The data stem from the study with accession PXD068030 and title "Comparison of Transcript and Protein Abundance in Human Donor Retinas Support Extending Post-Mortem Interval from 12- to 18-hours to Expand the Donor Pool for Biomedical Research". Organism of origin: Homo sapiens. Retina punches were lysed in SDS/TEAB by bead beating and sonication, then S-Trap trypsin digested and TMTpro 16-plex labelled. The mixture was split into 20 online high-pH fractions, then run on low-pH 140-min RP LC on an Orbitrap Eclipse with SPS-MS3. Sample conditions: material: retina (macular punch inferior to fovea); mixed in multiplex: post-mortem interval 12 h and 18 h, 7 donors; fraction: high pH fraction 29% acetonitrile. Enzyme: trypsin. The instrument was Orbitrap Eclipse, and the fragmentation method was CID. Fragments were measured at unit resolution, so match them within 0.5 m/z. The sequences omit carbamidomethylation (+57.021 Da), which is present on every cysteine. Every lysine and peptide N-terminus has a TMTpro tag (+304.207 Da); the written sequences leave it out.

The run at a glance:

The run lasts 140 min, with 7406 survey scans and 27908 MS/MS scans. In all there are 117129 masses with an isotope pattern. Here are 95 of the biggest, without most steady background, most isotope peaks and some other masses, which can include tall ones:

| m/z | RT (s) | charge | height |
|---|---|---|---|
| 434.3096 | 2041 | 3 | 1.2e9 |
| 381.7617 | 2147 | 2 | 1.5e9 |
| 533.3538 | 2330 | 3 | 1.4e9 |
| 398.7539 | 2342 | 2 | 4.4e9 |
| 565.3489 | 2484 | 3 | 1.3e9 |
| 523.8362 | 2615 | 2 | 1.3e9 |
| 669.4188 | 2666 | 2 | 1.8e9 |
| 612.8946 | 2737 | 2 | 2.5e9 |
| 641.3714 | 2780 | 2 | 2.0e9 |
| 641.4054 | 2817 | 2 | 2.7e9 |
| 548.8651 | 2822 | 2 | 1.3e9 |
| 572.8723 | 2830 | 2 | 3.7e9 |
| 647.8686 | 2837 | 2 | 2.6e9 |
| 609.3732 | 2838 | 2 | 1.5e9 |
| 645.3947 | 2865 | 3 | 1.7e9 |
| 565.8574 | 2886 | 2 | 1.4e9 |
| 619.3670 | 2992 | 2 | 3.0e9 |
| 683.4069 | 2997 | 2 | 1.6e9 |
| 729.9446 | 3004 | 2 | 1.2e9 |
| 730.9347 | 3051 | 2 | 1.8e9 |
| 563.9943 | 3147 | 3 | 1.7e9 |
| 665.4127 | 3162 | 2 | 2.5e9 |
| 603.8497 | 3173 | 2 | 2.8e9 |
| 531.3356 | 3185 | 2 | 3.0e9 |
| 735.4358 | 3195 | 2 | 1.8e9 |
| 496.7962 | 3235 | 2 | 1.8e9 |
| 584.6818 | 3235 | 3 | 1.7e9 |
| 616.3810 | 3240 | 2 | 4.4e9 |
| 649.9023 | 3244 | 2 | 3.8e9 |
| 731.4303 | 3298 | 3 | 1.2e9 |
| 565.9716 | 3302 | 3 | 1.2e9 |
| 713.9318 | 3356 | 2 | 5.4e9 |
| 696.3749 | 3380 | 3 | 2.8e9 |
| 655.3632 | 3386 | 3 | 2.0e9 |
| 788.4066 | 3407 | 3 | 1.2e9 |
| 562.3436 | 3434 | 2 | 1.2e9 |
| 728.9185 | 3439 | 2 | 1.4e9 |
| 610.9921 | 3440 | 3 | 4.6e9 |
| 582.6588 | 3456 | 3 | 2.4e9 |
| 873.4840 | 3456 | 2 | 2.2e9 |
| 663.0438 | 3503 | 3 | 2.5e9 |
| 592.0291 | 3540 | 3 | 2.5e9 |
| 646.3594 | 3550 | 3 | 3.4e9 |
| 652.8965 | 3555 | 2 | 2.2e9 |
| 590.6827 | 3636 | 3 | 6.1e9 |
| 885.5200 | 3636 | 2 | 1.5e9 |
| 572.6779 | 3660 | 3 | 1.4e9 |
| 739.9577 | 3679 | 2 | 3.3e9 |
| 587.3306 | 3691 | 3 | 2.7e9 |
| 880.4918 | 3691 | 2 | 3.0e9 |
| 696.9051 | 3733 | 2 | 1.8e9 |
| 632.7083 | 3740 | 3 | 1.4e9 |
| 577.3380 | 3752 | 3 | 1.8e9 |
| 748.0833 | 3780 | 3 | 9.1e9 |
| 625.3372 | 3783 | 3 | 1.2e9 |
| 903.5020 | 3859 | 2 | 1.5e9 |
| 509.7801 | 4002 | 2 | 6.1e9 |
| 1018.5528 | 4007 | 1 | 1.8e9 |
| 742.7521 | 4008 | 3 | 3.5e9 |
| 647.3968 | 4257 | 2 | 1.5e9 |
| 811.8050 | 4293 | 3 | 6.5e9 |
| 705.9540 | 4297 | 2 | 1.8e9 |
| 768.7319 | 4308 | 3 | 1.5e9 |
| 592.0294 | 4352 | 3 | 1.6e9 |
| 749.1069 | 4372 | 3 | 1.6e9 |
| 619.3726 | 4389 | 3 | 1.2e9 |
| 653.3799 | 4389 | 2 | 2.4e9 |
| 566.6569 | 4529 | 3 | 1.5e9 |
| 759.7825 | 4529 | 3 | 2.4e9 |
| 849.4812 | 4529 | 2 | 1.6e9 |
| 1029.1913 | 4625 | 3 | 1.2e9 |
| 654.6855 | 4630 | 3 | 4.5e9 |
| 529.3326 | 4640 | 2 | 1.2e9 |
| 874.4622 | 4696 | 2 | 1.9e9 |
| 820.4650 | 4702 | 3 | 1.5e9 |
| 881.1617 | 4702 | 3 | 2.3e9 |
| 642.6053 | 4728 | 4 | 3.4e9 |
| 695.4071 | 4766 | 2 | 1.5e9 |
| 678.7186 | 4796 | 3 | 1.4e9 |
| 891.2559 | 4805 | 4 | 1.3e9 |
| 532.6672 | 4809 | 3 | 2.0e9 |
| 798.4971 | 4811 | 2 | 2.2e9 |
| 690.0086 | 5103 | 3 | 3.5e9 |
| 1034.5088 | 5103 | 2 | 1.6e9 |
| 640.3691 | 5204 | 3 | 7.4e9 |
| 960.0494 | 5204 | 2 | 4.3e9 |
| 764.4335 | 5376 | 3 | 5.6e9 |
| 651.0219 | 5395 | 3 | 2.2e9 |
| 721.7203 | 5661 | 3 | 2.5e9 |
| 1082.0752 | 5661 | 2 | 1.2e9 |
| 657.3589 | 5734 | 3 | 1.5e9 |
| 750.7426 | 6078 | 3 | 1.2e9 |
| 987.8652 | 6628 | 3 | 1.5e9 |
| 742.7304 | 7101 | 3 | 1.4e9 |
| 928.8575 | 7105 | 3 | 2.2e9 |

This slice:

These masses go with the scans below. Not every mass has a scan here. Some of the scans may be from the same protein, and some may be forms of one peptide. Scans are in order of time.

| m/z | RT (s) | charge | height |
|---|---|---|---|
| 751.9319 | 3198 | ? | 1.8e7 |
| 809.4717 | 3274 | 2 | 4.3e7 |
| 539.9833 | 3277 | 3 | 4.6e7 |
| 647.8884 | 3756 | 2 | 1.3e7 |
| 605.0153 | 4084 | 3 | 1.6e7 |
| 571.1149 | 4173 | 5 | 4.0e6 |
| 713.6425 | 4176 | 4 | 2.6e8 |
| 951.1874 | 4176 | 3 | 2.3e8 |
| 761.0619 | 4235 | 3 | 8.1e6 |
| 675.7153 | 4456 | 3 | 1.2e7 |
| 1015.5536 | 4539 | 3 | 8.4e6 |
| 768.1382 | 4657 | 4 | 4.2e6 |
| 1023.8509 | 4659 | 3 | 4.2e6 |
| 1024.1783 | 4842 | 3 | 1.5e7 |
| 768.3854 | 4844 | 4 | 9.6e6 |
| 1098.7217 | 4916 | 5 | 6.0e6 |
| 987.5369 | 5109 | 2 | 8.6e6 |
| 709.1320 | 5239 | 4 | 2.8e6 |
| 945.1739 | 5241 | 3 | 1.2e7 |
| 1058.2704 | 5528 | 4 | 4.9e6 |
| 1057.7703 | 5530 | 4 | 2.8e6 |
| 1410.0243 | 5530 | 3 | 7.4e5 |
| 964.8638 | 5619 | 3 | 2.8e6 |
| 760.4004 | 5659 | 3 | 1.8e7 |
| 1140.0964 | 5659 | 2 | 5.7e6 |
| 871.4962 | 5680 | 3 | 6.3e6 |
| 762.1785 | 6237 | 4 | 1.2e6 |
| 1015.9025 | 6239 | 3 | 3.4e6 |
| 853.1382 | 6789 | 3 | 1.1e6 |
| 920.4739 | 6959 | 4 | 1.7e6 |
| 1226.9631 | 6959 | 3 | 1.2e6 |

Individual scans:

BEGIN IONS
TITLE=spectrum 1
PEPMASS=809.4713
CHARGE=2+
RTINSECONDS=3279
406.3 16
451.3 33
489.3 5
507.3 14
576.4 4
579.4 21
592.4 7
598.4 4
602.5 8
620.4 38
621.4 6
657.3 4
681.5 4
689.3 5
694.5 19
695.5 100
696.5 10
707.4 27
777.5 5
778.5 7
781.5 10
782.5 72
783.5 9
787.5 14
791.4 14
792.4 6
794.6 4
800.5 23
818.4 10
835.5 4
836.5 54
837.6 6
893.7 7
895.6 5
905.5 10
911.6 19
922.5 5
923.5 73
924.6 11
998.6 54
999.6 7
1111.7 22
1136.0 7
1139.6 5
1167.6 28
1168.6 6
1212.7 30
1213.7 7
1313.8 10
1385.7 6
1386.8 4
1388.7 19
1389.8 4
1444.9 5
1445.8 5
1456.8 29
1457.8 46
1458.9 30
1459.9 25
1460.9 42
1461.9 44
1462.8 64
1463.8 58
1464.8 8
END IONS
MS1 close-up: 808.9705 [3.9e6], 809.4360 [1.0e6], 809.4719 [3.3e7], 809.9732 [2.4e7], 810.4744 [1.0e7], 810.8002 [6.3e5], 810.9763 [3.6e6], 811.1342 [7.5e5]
Putative IDs:
1. TTLSESPFK: 0.99
From: Inorganic pyrophosphatase (PPA1, Q15181)
Peak labels:
y1 451.3
y2 598.4
y3 695.5
y4 782.5
y5 911.6
y6 998.6
y7 1111.7
y8 1212.7
b1 406.3
b2 507.3
b3 620.4
b4 707.4
b5 836.5
b6 923.5
b8 1167.6
y5-H2O 893.7
b2-H2O 489.3
b3-H2O 602.5
b5-H2O 818.4
b6-H2O 905.5
a3 592.4
a6 895.6
a8 1139.6
precursor-H2O++ 800.5
b3 M+1 621.4
y3 M+1 696.5
y4 M+1 783.5
b5 M+1 837.6
b6 M+1 924.6
y6 M+1 999.6
b8 M+1 1168.6
y8 M+1 1213.7

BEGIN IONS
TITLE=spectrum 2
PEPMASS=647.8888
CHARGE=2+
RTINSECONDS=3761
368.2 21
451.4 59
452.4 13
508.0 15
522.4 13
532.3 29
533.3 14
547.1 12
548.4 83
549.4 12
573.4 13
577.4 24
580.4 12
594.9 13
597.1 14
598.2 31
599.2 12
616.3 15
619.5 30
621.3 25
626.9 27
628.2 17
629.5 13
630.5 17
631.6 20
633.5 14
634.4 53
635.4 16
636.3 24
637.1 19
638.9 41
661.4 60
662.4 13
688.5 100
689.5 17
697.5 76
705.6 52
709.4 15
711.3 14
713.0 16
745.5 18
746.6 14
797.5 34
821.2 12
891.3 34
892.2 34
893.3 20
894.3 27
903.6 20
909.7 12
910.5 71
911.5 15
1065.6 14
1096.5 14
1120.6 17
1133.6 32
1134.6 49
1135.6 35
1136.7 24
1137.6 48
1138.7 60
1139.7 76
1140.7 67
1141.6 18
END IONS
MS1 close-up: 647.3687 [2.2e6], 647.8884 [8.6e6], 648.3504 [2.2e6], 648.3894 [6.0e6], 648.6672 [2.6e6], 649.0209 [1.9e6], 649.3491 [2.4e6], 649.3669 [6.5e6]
Putative IDs:
1. SLEYLPLR: 0.95
From: Dephospho-CoA kinase domain-containing protein (DCAKD, Q8WVC6)
Peak labels:
y5 661.4
y7 903.6
b3 634.4
b4 797.5
b5 910.5
b7 1120.6
y3-NH3 368.2
b3-H2O 616.3
precursor-H2O++ 638.9
b3 M+1 635.4
y5 M+1 662.4
b5 M+1 911.5

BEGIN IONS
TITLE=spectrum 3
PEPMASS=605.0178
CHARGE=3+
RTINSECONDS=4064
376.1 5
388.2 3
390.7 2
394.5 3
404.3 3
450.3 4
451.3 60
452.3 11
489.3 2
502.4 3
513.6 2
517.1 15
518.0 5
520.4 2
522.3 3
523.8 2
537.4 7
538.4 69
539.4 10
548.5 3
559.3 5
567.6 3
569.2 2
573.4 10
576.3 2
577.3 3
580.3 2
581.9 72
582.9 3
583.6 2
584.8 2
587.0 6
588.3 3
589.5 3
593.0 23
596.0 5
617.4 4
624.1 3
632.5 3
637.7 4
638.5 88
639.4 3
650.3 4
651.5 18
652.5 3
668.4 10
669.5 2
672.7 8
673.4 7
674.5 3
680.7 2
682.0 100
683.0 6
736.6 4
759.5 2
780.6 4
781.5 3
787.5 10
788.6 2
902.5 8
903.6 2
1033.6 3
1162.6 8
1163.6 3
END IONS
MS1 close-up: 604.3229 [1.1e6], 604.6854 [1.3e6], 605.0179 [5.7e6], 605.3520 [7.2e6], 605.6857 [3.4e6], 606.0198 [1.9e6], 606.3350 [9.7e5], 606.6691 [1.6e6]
Putative IDs:
1. VGGVGIDMEISK: 0.99
From: Dihydrolipoyl dehydrogenase, mitochondrial (DLD, P09622)
Peak labels:
y1 451.3
y2 538.4
y3 651.5
y4 780.6
b1 404.3
b4 617.4
b6 787.5
b7 902.5
b8 1033.6
b8++ 517.1
b9 1162.6
b9++ 581.9
b10++ 638.5
b11++ 682.0
y1 M+1 452.3
y2 M+1 539.4
y3 M+1 652.5
b6 M+1 788.6
b7 M+1 903.6
b9 M+1 1163.6

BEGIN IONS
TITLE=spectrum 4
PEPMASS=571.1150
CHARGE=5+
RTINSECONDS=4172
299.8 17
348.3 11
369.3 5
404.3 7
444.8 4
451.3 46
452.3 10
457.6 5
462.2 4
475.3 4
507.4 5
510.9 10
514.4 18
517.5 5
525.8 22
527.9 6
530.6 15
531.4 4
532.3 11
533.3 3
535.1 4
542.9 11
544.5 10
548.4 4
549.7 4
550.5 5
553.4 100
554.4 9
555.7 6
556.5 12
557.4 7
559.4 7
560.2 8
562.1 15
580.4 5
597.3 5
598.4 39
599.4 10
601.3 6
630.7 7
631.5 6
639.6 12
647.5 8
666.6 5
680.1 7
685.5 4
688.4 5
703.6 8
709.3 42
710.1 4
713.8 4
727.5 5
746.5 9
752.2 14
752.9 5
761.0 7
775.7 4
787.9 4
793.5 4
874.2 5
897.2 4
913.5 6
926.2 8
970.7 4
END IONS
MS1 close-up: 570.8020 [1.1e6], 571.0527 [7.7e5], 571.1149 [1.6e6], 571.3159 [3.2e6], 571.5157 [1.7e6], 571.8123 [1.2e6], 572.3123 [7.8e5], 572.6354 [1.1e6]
Putative IDs:
1. VPDGKPENEFAFNAEFK: 0.99
From: Inorganic pyrophosphatase (PPA1, Q15181)
Peak labels:
y1 451.3
y2 598.4
y2++ 299.8
y3 727.5
y6++ 530.6
y8++ 639.6
y10++ 761.0
y12++ 874.2
b1 404.3
b5++ 553.4
b9++ 787.9
b11++ 897.2
b12++ 970.7
y2-H2O 580.4
y1 M+1 452.3
y2 M+1 599.4

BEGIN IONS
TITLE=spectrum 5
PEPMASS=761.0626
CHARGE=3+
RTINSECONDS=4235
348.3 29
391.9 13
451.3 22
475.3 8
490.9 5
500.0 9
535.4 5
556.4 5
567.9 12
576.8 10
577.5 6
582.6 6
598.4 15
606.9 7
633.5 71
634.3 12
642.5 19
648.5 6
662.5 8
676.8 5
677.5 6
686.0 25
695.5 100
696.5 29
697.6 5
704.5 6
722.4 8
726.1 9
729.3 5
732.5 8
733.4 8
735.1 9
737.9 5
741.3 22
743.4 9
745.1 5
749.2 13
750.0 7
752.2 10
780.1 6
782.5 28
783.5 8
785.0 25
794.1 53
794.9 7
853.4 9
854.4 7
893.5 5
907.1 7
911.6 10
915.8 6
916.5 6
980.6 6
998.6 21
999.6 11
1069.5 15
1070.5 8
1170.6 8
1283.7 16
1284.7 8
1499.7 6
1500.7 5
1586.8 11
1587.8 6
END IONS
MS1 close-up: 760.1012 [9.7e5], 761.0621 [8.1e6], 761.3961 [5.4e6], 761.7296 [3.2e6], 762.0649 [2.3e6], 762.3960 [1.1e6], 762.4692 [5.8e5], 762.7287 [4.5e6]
Against scan 1, the neutral mass is about 663.24 Da heavier. The peaks in common include scan 1's y1, y2, y3, y4, y5 and y6. Shifted by that mass: scan 1's b1 to 1069.5 (b7 here), b2 to 1170.6 (b8 here), b3 to 1283.7 (b9 here), b5 to 1499.7 (b11 here), b6 to 1586.8 (b12 here).
Putative IDs:
1. GISCMN(deam)TTLSESPFK: 0.95
From: Inorganic pyrophosphatase (PPA1, Q15181)
Peak labels:
y1 451.3
y2 598.4
y3 695.5
y3++ 348.3
y4 782.5
y4++ 391.9
y5 911.6
y6 998.6
y6++ 500.0
y7++ 556.4
y8++ 606.9
b2 475.3
b4 722.4
b5 853.4
b7 1069.5
b7++ 535.4
b8 1170.6
b9 1283.7
b9++ 642.5
b10++ 686.0
b11 1499.7
b12 1586.8
b12++ 794.1
y5-H2O 893.5
y6-H2O 980.6
y9-H2O++ 648.5
b8-H2O++ 576.8
b9-H2O++ 633.5
b10-H2O++ 676.8
b11-H2O++ 741.3
b12-H2O++ 785.0
b14-H2O++ 907.1
y3 M+1 696.5
y4 M+1 783.5
y6 M+1 999.6
b7 M+1 1070.5
b9 M+1 1284.7
b11 M+1 1500.7
b12 M+1 1587.8

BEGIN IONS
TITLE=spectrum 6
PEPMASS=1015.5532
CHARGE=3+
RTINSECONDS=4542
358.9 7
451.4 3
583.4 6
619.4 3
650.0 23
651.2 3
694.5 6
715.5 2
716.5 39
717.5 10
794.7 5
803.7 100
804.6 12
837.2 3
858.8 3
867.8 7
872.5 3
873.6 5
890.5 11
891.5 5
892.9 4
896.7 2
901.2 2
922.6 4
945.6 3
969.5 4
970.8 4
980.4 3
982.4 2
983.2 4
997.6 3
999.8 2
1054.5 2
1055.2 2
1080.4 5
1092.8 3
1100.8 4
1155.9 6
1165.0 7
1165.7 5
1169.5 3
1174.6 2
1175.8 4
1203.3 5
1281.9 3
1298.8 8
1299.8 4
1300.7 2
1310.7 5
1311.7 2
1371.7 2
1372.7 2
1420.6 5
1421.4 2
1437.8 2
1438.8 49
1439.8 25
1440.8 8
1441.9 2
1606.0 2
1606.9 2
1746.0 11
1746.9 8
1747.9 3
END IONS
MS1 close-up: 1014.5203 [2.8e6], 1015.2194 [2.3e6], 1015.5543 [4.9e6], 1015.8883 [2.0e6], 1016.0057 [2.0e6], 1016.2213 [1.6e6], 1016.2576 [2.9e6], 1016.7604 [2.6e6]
Putative IDs: unknown

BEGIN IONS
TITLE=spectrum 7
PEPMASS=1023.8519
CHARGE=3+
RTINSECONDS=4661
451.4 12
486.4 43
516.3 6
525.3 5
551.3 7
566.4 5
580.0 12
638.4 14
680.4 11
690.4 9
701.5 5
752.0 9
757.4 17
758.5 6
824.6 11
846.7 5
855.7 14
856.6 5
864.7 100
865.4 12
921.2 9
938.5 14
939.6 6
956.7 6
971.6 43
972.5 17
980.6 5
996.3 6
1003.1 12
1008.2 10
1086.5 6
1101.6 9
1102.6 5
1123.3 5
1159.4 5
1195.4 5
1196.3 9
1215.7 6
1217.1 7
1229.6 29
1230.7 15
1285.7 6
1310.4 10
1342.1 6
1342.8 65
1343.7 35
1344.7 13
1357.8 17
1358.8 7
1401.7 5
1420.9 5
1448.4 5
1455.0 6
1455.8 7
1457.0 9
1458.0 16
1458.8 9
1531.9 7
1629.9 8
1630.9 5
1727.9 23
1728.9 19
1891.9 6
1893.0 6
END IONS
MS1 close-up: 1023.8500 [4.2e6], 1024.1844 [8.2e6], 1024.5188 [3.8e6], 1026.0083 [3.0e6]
Putative IDs:
1. GYIWNYGAIPQTWEDPGHNDK: 0.99
From: Inorganic pyrophosphatase (PPA1, Q15181)
Peak labels:
y1 451.4
y2 566.4
y3 680.4
y6 971.6
y6++ 486.4
y7 1086.5
y8 1215.7
y9 1401.7
y9++ 701.5
y10++ 752.0
y12 1727.9
y12++ 864.7
y13++ 921.2
y14++ 956.7
b2 525.3
b3 638.4
b4 824.6
b5 938.5
b6 1101.6
b7++ 580.0
b8 1229.6
b9 1342.8
b20++ 1310.4
y12-H2O++ 855.7
b5 M+1 939.6
y6 M+1 972.5
b6 M+1 1102.6
b8 M+1 1230.7
b9 M+1 1343.7
y12 M+1 1728.9

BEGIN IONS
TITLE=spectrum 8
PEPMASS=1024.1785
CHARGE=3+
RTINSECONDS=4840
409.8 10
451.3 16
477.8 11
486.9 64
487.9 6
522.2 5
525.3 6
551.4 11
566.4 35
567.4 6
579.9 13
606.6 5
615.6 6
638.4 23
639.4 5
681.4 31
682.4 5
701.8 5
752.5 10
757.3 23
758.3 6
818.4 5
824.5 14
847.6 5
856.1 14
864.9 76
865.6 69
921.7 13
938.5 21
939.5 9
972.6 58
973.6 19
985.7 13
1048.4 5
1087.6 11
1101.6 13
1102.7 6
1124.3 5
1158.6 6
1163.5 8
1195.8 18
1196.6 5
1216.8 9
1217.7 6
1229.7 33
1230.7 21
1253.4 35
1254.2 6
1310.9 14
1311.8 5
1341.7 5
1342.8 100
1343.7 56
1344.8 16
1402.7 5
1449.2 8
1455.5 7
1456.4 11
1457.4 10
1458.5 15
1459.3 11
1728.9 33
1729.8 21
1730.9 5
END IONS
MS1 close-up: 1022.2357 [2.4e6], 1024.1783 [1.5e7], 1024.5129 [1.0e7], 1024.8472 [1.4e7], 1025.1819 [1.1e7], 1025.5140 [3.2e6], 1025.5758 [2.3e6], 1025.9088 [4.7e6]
Against scan 7, the neutral mass is about 0.98 Da heavier. The peaks in common include that scan's b9, b20++, y1, y2, y9++, y10++, y12++ and y13++.
Putative IDs:
1. GYIWNYGAIPQTWEDPGHN(deam)DK: 0.98
From: Inorganic pyrophosphatase (PPA1, Q15181)
Peak labels:
y1 451.3
y2 566.4
y3 681.4
y4 818.4
y4++ 409.8
y6 972.6
y6++ 486.9
y7 1087.6
y9 1402.7
y9++ 701.8
y10++ 752.5
y12 1728.9
y12++ 864.9
y13++ 921.7
y15++ 985.7
y17++ 1124.3
b2 525.3
b3 638.4
b4 824.5
b5 938.5
b6 1101.6
b6++ 551.4
b7 1158.6
b7++ 579.9
b8 1229.7
b9 1342.8
b18++ 1195.8
b19++ 1253.4
b20++ 1310.9
y12-H2O++ 856.1
y8 or y18++ 1216.8
y2 M+1 567.4
b3 M+1 639.4
y3 M+1 682.4
b5 M+1 939.5
y6 M+1 973.6
b6 M+1 1102.7
b8 M+1 1230.7
b9 M+1 1343.7
y12 M+1 1729.8

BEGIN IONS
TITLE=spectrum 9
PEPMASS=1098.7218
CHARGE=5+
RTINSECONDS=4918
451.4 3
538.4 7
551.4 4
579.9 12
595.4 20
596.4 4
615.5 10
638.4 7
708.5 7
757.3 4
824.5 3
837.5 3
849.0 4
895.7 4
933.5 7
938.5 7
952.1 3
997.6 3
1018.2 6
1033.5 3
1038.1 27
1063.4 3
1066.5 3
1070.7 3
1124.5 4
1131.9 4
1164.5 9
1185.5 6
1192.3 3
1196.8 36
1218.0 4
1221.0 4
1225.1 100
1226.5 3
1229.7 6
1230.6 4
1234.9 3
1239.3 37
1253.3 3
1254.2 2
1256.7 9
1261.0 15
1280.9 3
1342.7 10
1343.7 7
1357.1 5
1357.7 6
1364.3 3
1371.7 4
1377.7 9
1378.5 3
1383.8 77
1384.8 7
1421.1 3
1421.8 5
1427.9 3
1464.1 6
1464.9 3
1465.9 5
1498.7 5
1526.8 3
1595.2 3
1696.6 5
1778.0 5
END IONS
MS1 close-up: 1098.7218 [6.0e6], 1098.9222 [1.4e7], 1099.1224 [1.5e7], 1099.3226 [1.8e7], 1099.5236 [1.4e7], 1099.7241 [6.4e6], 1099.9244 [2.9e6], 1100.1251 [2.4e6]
Compared with scan 8, the neutral mass is about 2419.06 Da heavier. Shared peaks include that scan's b3, b4, b5, b7++, b8, b9, b19++ and y1.
Putative IDs:
1. GYIWNYGAIPQTWEDPGHN(deam)DKHTGCCGDNDPIDVCEIGSK: 0.55
2. GYIWNYGAIPQTWEDPGHNDKHTGCCGDN(deam)DPIDVCEIGSK: 0.10
3. GYIWNYGAIPQ(deam)TWEDPGHNDKHTGCCGDNDPIDVCEIGSK: 0.10
4. anything else: 0.25
The peaks do not settle the modification site.
From: Inorganic pyrophosphatase (PPA1, Q15181), if the peptide is right
Peak labels under the best match:
y1 451.4
y2 538.4
y3 595.4
y4 708.5
y5 837.5
y6 997.6
b3 638.4
b4 824.5
b5 938.5
b7++ 579.9
b8 1229.7
b8++ 615.5
b9 1342.7
b19++ 1253.3
b21++ 1526.8
b22++ 1595.2
y31-H2O+++ or y31-NH3+++ 1377.7
y3 M+1 596.4
b8 M+1 1230.6
b9 M+1 1343.7

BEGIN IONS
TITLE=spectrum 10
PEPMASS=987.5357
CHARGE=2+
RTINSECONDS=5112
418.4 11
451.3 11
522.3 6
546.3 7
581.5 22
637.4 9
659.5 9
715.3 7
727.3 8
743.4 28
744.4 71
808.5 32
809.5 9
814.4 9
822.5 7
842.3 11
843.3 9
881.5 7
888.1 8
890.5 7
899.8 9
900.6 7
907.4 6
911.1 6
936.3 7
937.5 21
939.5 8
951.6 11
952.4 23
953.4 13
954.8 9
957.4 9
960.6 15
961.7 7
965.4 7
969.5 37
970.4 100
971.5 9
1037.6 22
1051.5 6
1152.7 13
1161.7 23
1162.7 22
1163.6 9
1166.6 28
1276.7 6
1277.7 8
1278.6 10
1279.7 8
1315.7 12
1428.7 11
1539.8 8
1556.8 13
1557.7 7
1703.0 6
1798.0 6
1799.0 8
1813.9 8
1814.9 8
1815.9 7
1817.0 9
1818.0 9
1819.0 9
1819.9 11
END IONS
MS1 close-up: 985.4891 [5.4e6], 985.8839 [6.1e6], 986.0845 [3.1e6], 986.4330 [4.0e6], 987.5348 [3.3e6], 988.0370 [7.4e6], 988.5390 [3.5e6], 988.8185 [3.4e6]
Putative IDs:
1. IQLYDNDIYFIPR: 0.99
From: Lysine-specific demethylase RSBN1L (RSBN1L, Q6PCB5)
Peak labels:
y6 808.5
y8 1037.6
y9 1152.7
y10 1315.7
y11 1428.7
y12 1556.8
b1 418.4
b2 546.3
b3 659.5
b4 822.5
b5 937.5
b6 1051.5
b7 1166.6
b11 1703.0
y12-NH3 1539.8
y6 M+1 809.5
y12 M+1 1557.7

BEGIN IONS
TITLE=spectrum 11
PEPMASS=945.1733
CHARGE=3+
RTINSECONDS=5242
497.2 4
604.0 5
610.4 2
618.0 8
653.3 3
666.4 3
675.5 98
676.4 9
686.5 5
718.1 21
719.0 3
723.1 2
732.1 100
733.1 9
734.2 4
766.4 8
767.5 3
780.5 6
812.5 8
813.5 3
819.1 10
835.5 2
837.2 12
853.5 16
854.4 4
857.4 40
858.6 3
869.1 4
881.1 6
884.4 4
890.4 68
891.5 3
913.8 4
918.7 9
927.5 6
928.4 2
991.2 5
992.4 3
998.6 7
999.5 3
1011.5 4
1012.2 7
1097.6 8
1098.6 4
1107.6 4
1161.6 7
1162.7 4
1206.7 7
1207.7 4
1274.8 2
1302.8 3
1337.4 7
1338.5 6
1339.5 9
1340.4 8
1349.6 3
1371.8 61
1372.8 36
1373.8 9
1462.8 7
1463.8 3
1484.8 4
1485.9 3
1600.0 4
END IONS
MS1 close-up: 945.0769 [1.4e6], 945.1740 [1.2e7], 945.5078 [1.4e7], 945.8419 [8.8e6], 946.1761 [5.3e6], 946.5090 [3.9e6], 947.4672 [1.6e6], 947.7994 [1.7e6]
Putative IDs:
1. GQYISPFHDIPIYADKDVF: 0.99
From: Inorganic pyrophosphatase (PPA1, Q15181)
Peak labels:
y4 812.5
y5 927.5
y6 998.6
y7 1161.6
y8 1274.8
y9 1371.8
y9++ 686.5
y10 1484.8
y11 1600.0
y12++ 869.1
y14++ 991.2
b3 653.3
b4 766.4
b5 853.5
b7 1097.6
b8++ 618.0
b9 1349.6
b9++ 675.5
b10 1462.8
b10++ 732.1
b11++ 780.5
b12++ 837.2
b13++ 918.7
b15++ 1011.5
b17+++ 857.4
b18+++ 890.4
b5-H2O 835.5
a8 1206.7
b16+++ or y18-H2O+++ 819.1
b4 M+1 767.5
y4 M+1 813.5
b5 M+1 854.4
y5 M+1 928.4
y6 M+1 999.5
b7 M+1 1098.6
y7 M+1 1162.7
y9 M+1 1372.8
b10 M+1 1463.8
y10 M+1 1485.9

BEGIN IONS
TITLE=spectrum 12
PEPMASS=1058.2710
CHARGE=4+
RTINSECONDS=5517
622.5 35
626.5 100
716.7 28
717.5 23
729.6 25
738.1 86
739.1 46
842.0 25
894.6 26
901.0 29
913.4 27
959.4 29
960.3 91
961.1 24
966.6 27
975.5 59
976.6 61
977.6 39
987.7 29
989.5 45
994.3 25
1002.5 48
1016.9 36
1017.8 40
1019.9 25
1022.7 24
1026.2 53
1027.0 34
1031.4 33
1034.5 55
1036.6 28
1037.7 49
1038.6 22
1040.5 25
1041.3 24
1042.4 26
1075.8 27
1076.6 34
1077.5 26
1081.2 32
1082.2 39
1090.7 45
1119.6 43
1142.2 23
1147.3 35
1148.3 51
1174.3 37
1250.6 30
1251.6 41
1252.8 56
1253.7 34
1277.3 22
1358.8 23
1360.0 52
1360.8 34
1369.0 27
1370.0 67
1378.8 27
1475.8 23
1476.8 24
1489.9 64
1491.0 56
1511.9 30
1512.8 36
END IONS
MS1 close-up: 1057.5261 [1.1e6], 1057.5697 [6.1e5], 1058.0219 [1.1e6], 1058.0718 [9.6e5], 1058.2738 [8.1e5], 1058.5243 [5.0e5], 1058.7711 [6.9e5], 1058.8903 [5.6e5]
Putative IDs:
1. QTQFGGLNTPYPGGLNTPYPGGMTPGLMTPGTGELDMR with an M+2 precursor: 0.60
2. anything else: 0.40
From: Pre-mRNA-processing factor 6 (PRPF6, O94906), if the peptide is right
Peak labels:
y9 975.5
y10 1076.6
y19++ 959.4
b7 1036.6
b9 1251.6
b11 1511.9
y10 M+1 1077.5

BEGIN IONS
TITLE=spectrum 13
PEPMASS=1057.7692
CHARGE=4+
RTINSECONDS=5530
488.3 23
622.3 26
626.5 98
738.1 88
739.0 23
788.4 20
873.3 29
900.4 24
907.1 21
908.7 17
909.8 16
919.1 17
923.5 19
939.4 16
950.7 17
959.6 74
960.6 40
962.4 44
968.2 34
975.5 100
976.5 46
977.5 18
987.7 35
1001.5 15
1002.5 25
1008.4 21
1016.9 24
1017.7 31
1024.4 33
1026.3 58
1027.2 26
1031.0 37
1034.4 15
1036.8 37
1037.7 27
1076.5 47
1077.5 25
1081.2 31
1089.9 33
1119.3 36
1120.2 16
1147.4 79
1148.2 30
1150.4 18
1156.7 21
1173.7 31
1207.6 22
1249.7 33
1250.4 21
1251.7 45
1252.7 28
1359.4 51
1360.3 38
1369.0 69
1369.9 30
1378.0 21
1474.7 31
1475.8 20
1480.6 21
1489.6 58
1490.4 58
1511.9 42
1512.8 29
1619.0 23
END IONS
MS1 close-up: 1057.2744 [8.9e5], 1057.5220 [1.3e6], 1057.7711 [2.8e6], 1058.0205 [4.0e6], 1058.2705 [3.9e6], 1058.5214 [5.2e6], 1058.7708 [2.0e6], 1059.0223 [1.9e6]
Putative IDs:
1. QTQFGGLNTPYPGGLNTPYPGGMTPGLMTPGTGELDMR: 0.90
From: Pre-mRNA-processing factor 6 (PRPF6, O94906)
Peak labels:
y9 975.5
y9++ 488.3
y10 1076.5
y11 1207.6
y14 1474.7
y14++ 738.1
y15++ 788.4
y19++ 959.6
y21++ 1089.9
y27++ 1359.4
y29++ 1489.6
b6 923.5
b7 1036.8
b9 1251.7
b11 1511.9
b24++ 1378.0
y19-H2O++ 950.7
b19-H2O++ 1147.4
y9 M+1 976.5
b7 M+1 1037.7
y10 M+1 1077.5
b9 M+1 1252.7
y14 M+1 1475.8
b11 M+1 1512.8

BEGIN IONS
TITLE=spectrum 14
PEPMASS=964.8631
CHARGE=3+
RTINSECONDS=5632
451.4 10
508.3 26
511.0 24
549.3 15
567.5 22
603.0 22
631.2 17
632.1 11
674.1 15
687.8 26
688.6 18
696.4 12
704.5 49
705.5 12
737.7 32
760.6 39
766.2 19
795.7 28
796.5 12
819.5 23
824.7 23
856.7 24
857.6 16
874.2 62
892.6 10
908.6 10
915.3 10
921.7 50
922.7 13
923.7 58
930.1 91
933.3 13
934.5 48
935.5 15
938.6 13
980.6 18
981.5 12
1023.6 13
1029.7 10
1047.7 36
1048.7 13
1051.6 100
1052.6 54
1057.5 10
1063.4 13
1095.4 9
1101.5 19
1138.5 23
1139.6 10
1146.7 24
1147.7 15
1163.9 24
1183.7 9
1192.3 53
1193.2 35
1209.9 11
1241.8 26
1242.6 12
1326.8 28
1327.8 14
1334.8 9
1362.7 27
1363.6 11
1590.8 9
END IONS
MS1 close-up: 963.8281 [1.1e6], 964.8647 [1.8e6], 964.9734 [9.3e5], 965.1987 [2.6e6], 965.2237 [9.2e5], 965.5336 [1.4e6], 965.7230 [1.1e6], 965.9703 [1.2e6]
Putative IDs:
1. LGETQFAPGQWAGVVLDDPVGK: 0.99
From: CAP-Gly domain-containing linker protein 2 (CLIP2, Q9UDT6)
Peak labels:
y1 451.4
y2 508.3
y4 704.5
y5 819.5
y6 934.5
y7 1047.7
y8 1146.7
y15++ 921.7
y20++ 1209.9
b6 980.6
b7 1051.6
b11++ 760.6
b12 1590.8
b13++ 824.7
b14++ 874.2
b15++ 923.7
y7-H2O 1029.7
a7 1023.6
y6 M+1 935.5
b6 M+1 981.5
y7 M+1 1048.7
b7 M+1 1052.6
y8 M+1 1147.7

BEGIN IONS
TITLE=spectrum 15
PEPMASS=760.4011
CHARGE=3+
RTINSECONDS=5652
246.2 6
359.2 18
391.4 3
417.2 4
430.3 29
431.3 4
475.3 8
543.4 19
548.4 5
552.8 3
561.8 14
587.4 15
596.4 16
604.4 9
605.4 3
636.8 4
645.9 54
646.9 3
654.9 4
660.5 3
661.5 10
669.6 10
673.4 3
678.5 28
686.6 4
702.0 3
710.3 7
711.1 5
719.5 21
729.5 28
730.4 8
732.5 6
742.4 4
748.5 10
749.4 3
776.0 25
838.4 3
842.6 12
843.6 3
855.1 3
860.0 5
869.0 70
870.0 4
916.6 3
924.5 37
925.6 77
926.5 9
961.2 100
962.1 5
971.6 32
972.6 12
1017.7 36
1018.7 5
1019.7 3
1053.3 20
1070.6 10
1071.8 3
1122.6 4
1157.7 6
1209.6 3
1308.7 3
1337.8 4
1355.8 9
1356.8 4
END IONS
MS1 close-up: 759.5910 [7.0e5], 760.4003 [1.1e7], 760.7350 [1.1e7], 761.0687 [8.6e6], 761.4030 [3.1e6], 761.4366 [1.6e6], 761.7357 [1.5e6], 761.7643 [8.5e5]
Putative IDs:
1. AVECCPTSVELWLALAR: 0.99
From: Pre-mRNA-processing factor 6 (PRPF6, O94906)
Peak labels:
y2 246.2
y3 359.2
y4 430.3
y5 543.4
y6 729.5
y7 842.6
y8 971.6
y9 1070.6
y10 1157.7
y12 1355.8
y12++ 678.5
y14++ 838.4
b2 475.3
b3 604.4
b5 924.5
b7 1122.6
b7++ 561.8
b8 1209.6
b9 1308.7
b9++ 654.9
b10++ 719.5
b11++ 776.0
b12++ 869.0
b13++ 925.6
b14++ 961.2
b15++ 1017.7
b16++ 1053.3
y12-H2O 1337.8
y12-H2O++ 669.6
b3-NH3 587.4
b8-H2O++ 596.4
b9-H2O++ 645.9
b10-H2O++ 710.3
b12-H2O++ 860.0
b13-H2O++ 916.6
y4 M+1 431.3
y6 M+1 730.4
y7 M+1 843.6
y8 M+1 972.6
y9 M+1 1071.8
y12 M+1 1356.8

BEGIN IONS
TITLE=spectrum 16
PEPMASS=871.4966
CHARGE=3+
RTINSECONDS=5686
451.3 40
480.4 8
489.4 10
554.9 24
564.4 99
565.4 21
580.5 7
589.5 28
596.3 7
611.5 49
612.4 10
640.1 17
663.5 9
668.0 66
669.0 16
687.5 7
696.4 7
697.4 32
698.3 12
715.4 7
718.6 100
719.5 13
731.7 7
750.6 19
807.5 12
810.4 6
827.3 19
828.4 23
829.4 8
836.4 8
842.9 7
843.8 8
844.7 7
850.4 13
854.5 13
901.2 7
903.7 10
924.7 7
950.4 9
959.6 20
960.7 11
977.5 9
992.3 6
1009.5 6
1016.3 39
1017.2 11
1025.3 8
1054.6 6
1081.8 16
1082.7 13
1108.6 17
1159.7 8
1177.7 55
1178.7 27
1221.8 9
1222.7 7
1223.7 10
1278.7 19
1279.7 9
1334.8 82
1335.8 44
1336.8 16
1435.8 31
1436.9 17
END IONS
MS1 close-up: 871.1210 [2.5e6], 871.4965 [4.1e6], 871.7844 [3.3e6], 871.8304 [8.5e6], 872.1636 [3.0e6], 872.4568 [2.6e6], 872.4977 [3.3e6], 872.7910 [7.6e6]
Putative IDs:
1. ESLETLMLITPADSGSVLK: 0.99
From: Band 4.1-like protein 5 (EPB41L5, Q9HCM4)
Peak labels:
y1 451.3
y2 564.4
y3 663.5
y4 750.6
y5 807.5
y7 1009.5
y9 1177.7
y9++ 589.5
y10 1278.7
y10++ 640.1
y11++ 696.4
b6 977.5
b6++ 489.4
b7 1108.6
b7++ 554.9
b8 1221.8
b8++ 611.5
b9 1334.8
b9++ 668.0
b10 1435.8
b10++ 718.6
b14++ 903.7
b17++ 1025.3
b18++ 1081.8
y9-H2O 1159.7
y9-H2O++ 580.5
y11-H2O++ 687.5
b6-H2O 959.6
b17-H2O++ 1016.3
y2 M+1 565.4
b6-H2O M+1 960.7
y9 M+1 1178.7
b8 M+1 1222.7
y10 M+1 1279.7
b9 M+1 1335.8
b10 M+1 1436.9

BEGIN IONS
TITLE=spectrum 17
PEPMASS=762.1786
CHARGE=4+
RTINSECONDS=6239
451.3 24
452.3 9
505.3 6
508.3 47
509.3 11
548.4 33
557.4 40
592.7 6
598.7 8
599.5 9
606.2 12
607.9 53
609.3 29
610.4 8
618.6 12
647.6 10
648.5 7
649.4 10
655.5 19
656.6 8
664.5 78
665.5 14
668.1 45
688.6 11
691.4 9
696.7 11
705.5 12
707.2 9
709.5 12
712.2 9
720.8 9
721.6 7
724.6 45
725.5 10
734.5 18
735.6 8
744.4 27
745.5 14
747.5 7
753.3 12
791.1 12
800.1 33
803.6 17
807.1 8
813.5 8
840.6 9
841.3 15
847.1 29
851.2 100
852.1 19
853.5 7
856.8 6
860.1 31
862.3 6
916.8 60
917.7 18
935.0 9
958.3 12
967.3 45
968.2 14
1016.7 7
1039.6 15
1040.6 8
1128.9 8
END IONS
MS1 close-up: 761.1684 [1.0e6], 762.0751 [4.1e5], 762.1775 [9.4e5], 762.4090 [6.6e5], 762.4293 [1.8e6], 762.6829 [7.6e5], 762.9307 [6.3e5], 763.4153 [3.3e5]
Putative IDs:
1. VTEYLEPVVLGTIITPDEYTGK: 0.99
From: Translation factor GUF1, mitochondrial (GUF1, Q8N442)
Peak labels:
y1 451.3
y2 508.3
y3 609.3
y6 1016.7
y7++ 557.4
y8++ 607.9
y9++ 664.5
y12++ 800.1
y13++ 856.8
b2 505.3
b6 1039.6
b9++ 668.1
b11++ 753.3
b12++ 803.6
b13++ 860.1
b14++ 916.8
b15++ 967.3
b13-H2O++ 851.2
b15-H2O++ 958.3
y1 M+1 452.3
y2 M+1 509.3
y3 M+1 610.4
b6 M+1 1040.6

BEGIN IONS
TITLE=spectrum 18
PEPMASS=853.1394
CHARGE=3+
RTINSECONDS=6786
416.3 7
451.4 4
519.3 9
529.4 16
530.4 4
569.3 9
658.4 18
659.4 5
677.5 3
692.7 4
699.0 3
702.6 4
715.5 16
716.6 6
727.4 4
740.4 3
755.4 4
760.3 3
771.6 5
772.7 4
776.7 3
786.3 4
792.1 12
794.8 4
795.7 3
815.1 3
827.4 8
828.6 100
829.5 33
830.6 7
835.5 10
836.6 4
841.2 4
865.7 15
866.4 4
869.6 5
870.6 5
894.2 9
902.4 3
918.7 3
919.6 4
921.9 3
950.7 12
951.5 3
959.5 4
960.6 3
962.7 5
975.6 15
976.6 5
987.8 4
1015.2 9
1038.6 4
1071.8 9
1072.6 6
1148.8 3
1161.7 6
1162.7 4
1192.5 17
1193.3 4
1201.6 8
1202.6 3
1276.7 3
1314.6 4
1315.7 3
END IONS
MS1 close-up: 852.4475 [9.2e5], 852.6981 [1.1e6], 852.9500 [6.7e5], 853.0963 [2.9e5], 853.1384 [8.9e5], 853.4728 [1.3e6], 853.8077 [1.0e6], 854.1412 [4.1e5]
Putative IDs:
1. DVPVIPLDQDWFGLELQLR: 0.99
From: Plexin-A2 (PLXNA2, O75051)
Peak labels:
y3 416.3
y4 529.4
y5 658.4
y6 771.6
y8 975.6
y9 1161.7
y10 1276.7
b2 519.3
b4 715.5
b7 1038.6
b10++ 699.0
b11++ 792.1
b13++ 894.2
b14++ 950.7
b15++ 1015.2
b16++ 1071.8
b18++ 1192.5
y7 or b5 828.6
y14++ or b12++ 865.7
y4 M+1 530.4
y5 M+1 659.4
b4 M+1 716.6
y8 M+1 976.6
y9 M+1 1162.7

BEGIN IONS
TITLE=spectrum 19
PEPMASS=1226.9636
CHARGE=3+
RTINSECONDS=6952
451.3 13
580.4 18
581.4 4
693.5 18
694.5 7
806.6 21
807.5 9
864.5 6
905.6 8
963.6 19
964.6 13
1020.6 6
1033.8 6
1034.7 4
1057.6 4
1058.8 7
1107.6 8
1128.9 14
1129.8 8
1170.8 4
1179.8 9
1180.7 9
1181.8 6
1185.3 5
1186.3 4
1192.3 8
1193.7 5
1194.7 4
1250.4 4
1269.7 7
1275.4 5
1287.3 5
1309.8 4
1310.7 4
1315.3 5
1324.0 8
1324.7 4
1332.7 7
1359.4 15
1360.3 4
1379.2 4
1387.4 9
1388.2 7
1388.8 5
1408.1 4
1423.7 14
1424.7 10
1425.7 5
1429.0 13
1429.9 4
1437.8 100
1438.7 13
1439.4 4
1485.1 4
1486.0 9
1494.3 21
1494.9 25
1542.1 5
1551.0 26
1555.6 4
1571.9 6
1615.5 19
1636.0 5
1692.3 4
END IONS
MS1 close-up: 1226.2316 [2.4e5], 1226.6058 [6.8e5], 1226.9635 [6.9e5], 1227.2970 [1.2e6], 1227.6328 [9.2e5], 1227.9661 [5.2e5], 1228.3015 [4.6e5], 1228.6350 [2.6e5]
Putative IDs:
1. SPFDIVGSSDNPDQNTEDYLFQVILEK: 0.99
From: Protein kinase C iota type (PRKCI, P41743)
Peak labels:
y1 451.3
y2 580.4
y3 693.5
y4 806.6
y5 905.6
y6 1033.8
y7 1180.7
y10 1571.9
y16++ 1128.9
b5 864.5
b6 963.6
b7 1020.6
b8 1107.6
b9 1194.7
b10 1309.8
b11 1423.7
b19++ 1193.7
b21++ 1324.0
y2 M+1 581.4
y3 M+1 694.5
y4 M+1 807.5
b6 M+1 964.6
y6 M+1 1034.7
y7 M+1 1181.8
b11 M+1 1424.7

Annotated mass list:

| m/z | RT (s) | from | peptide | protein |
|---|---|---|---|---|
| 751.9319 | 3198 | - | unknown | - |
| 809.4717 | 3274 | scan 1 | TTLSESPFK | PPA1 |
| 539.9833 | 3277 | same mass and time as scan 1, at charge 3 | TTLSESPFK | PPA1 |
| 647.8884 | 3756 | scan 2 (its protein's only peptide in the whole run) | SLEYLPLR | DCAKD (rests on one peptide) |
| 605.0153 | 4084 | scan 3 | VGGVGIDMEISK | DLD |
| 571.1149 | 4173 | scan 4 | VPDGKPENEFAFNAEFK | PPA1 |
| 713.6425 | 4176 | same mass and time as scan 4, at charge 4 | VPDGKPENEFAFNAEFK | PPA1 |
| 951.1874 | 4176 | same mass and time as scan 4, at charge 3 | VPDGKPENEFAFNAEFK | PPA1 |
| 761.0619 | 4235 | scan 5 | GISCMN(deam)TTLSESPFK | PPA1 |
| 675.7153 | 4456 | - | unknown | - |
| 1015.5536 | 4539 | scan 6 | unknown | - |
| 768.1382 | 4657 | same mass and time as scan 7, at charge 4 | GYIWNYGAIPQTWEDPGHNDK | PPA1 |
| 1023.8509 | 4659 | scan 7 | GYIWNYGAIPQTWEDPGHNDK | PPA1 |
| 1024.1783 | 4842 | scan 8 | GYIWNYGAIPQTWEDPGHN(deam)DK | PPA1 |
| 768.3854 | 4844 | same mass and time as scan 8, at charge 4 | GYIWNYGAIPQTWEDPGHN(deam)DK | PPA1 |
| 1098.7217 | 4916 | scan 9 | GYIWNYGAIPQTWEDPGHN(deam)DKHTGCCGDNDPIDVCEIGSK (uncertain) | PPA1, if the peptide is right |
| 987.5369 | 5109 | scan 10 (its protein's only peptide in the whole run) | IQLYDNDIYFIPR | RSBN1L (rests on one peptide) |
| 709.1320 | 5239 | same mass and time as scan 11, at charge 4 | GQYISPFHDIPIYADKDVF | PPA1 |
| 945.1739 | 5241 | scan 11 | GQYISPFHDIPIYADKDVF | PPA1 |
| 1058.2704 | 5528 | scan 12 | QTQFGGLNTPYPGGLNTPYPGGMTPGLMTPGTGELDMR with an M+2 precursor (uncertain) | PRPF6, if the peptide is right |
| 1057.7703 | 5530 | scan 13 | QTQFGGLNTPYPGGLNTPYPGGMTPGLMTPGTGELDMR | PRPF6 |
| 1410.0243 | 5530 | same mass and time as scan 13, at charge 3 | QTQFGGLNTPYPGGLNTPYPGGMTPGLMTPGTGELDMR | PRPF6 |
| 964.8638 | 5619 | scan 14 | LGETQFAPGQWAGVVLDDPVGK | CLIP2 |
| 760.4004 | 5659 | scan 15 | AVECCPTSVELWLALAR | PRPF6 |
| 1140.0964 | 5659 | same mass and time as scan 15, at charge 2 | AVECCPTSVELWLALAR | PRPF6 |
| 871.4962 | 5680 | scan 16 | ESLETLMLITPADSGSVLK | EPB41L5 |
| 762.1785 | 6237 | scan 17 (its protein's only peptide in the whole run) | VTEYLEPVVLGTIITPDEYTGK | GUF1 (rests on one peptide) |
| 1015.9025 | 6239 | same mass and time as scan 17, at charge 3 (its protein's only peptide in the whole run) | VTEYLEPVVLGTIITPDEYTGK | GUF1 (rests on one peptide) |
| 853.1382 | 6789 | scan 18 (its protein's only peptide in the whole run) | DVPVIPLDQDWFGLELQLR | PLXNA2 (rests on one peptide) |
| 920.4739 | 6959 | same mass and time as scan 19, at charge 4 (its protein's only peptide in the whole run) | SPFDIVGSSDNPDQNTEDYLFQVILEK | PRKCI (rests on one peptide) |
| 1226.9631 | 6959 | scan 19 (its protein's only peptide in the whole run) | SPFDIVGSSDNPDQNTEDYLFQVILEK | PRKCI (rests on one peptide) |

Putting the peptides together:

- Scans 1, 4, 5, 7, 8 and 11: 5 peptides of Inorganic pyrophosphatase (PPA1, Q15181). These scans cover residues 26-44, 89-109, 195-211 and 239-253 of its 289 residues. Scan 9 may belong here too.
- Scans 13 and 15: 2 peptides of Pre-mRNA-processing factor 6 (PRPF6, O94906). These scans cover residues 204-241 and 426-442 of its 941 residues. Scan 12 may belong here too.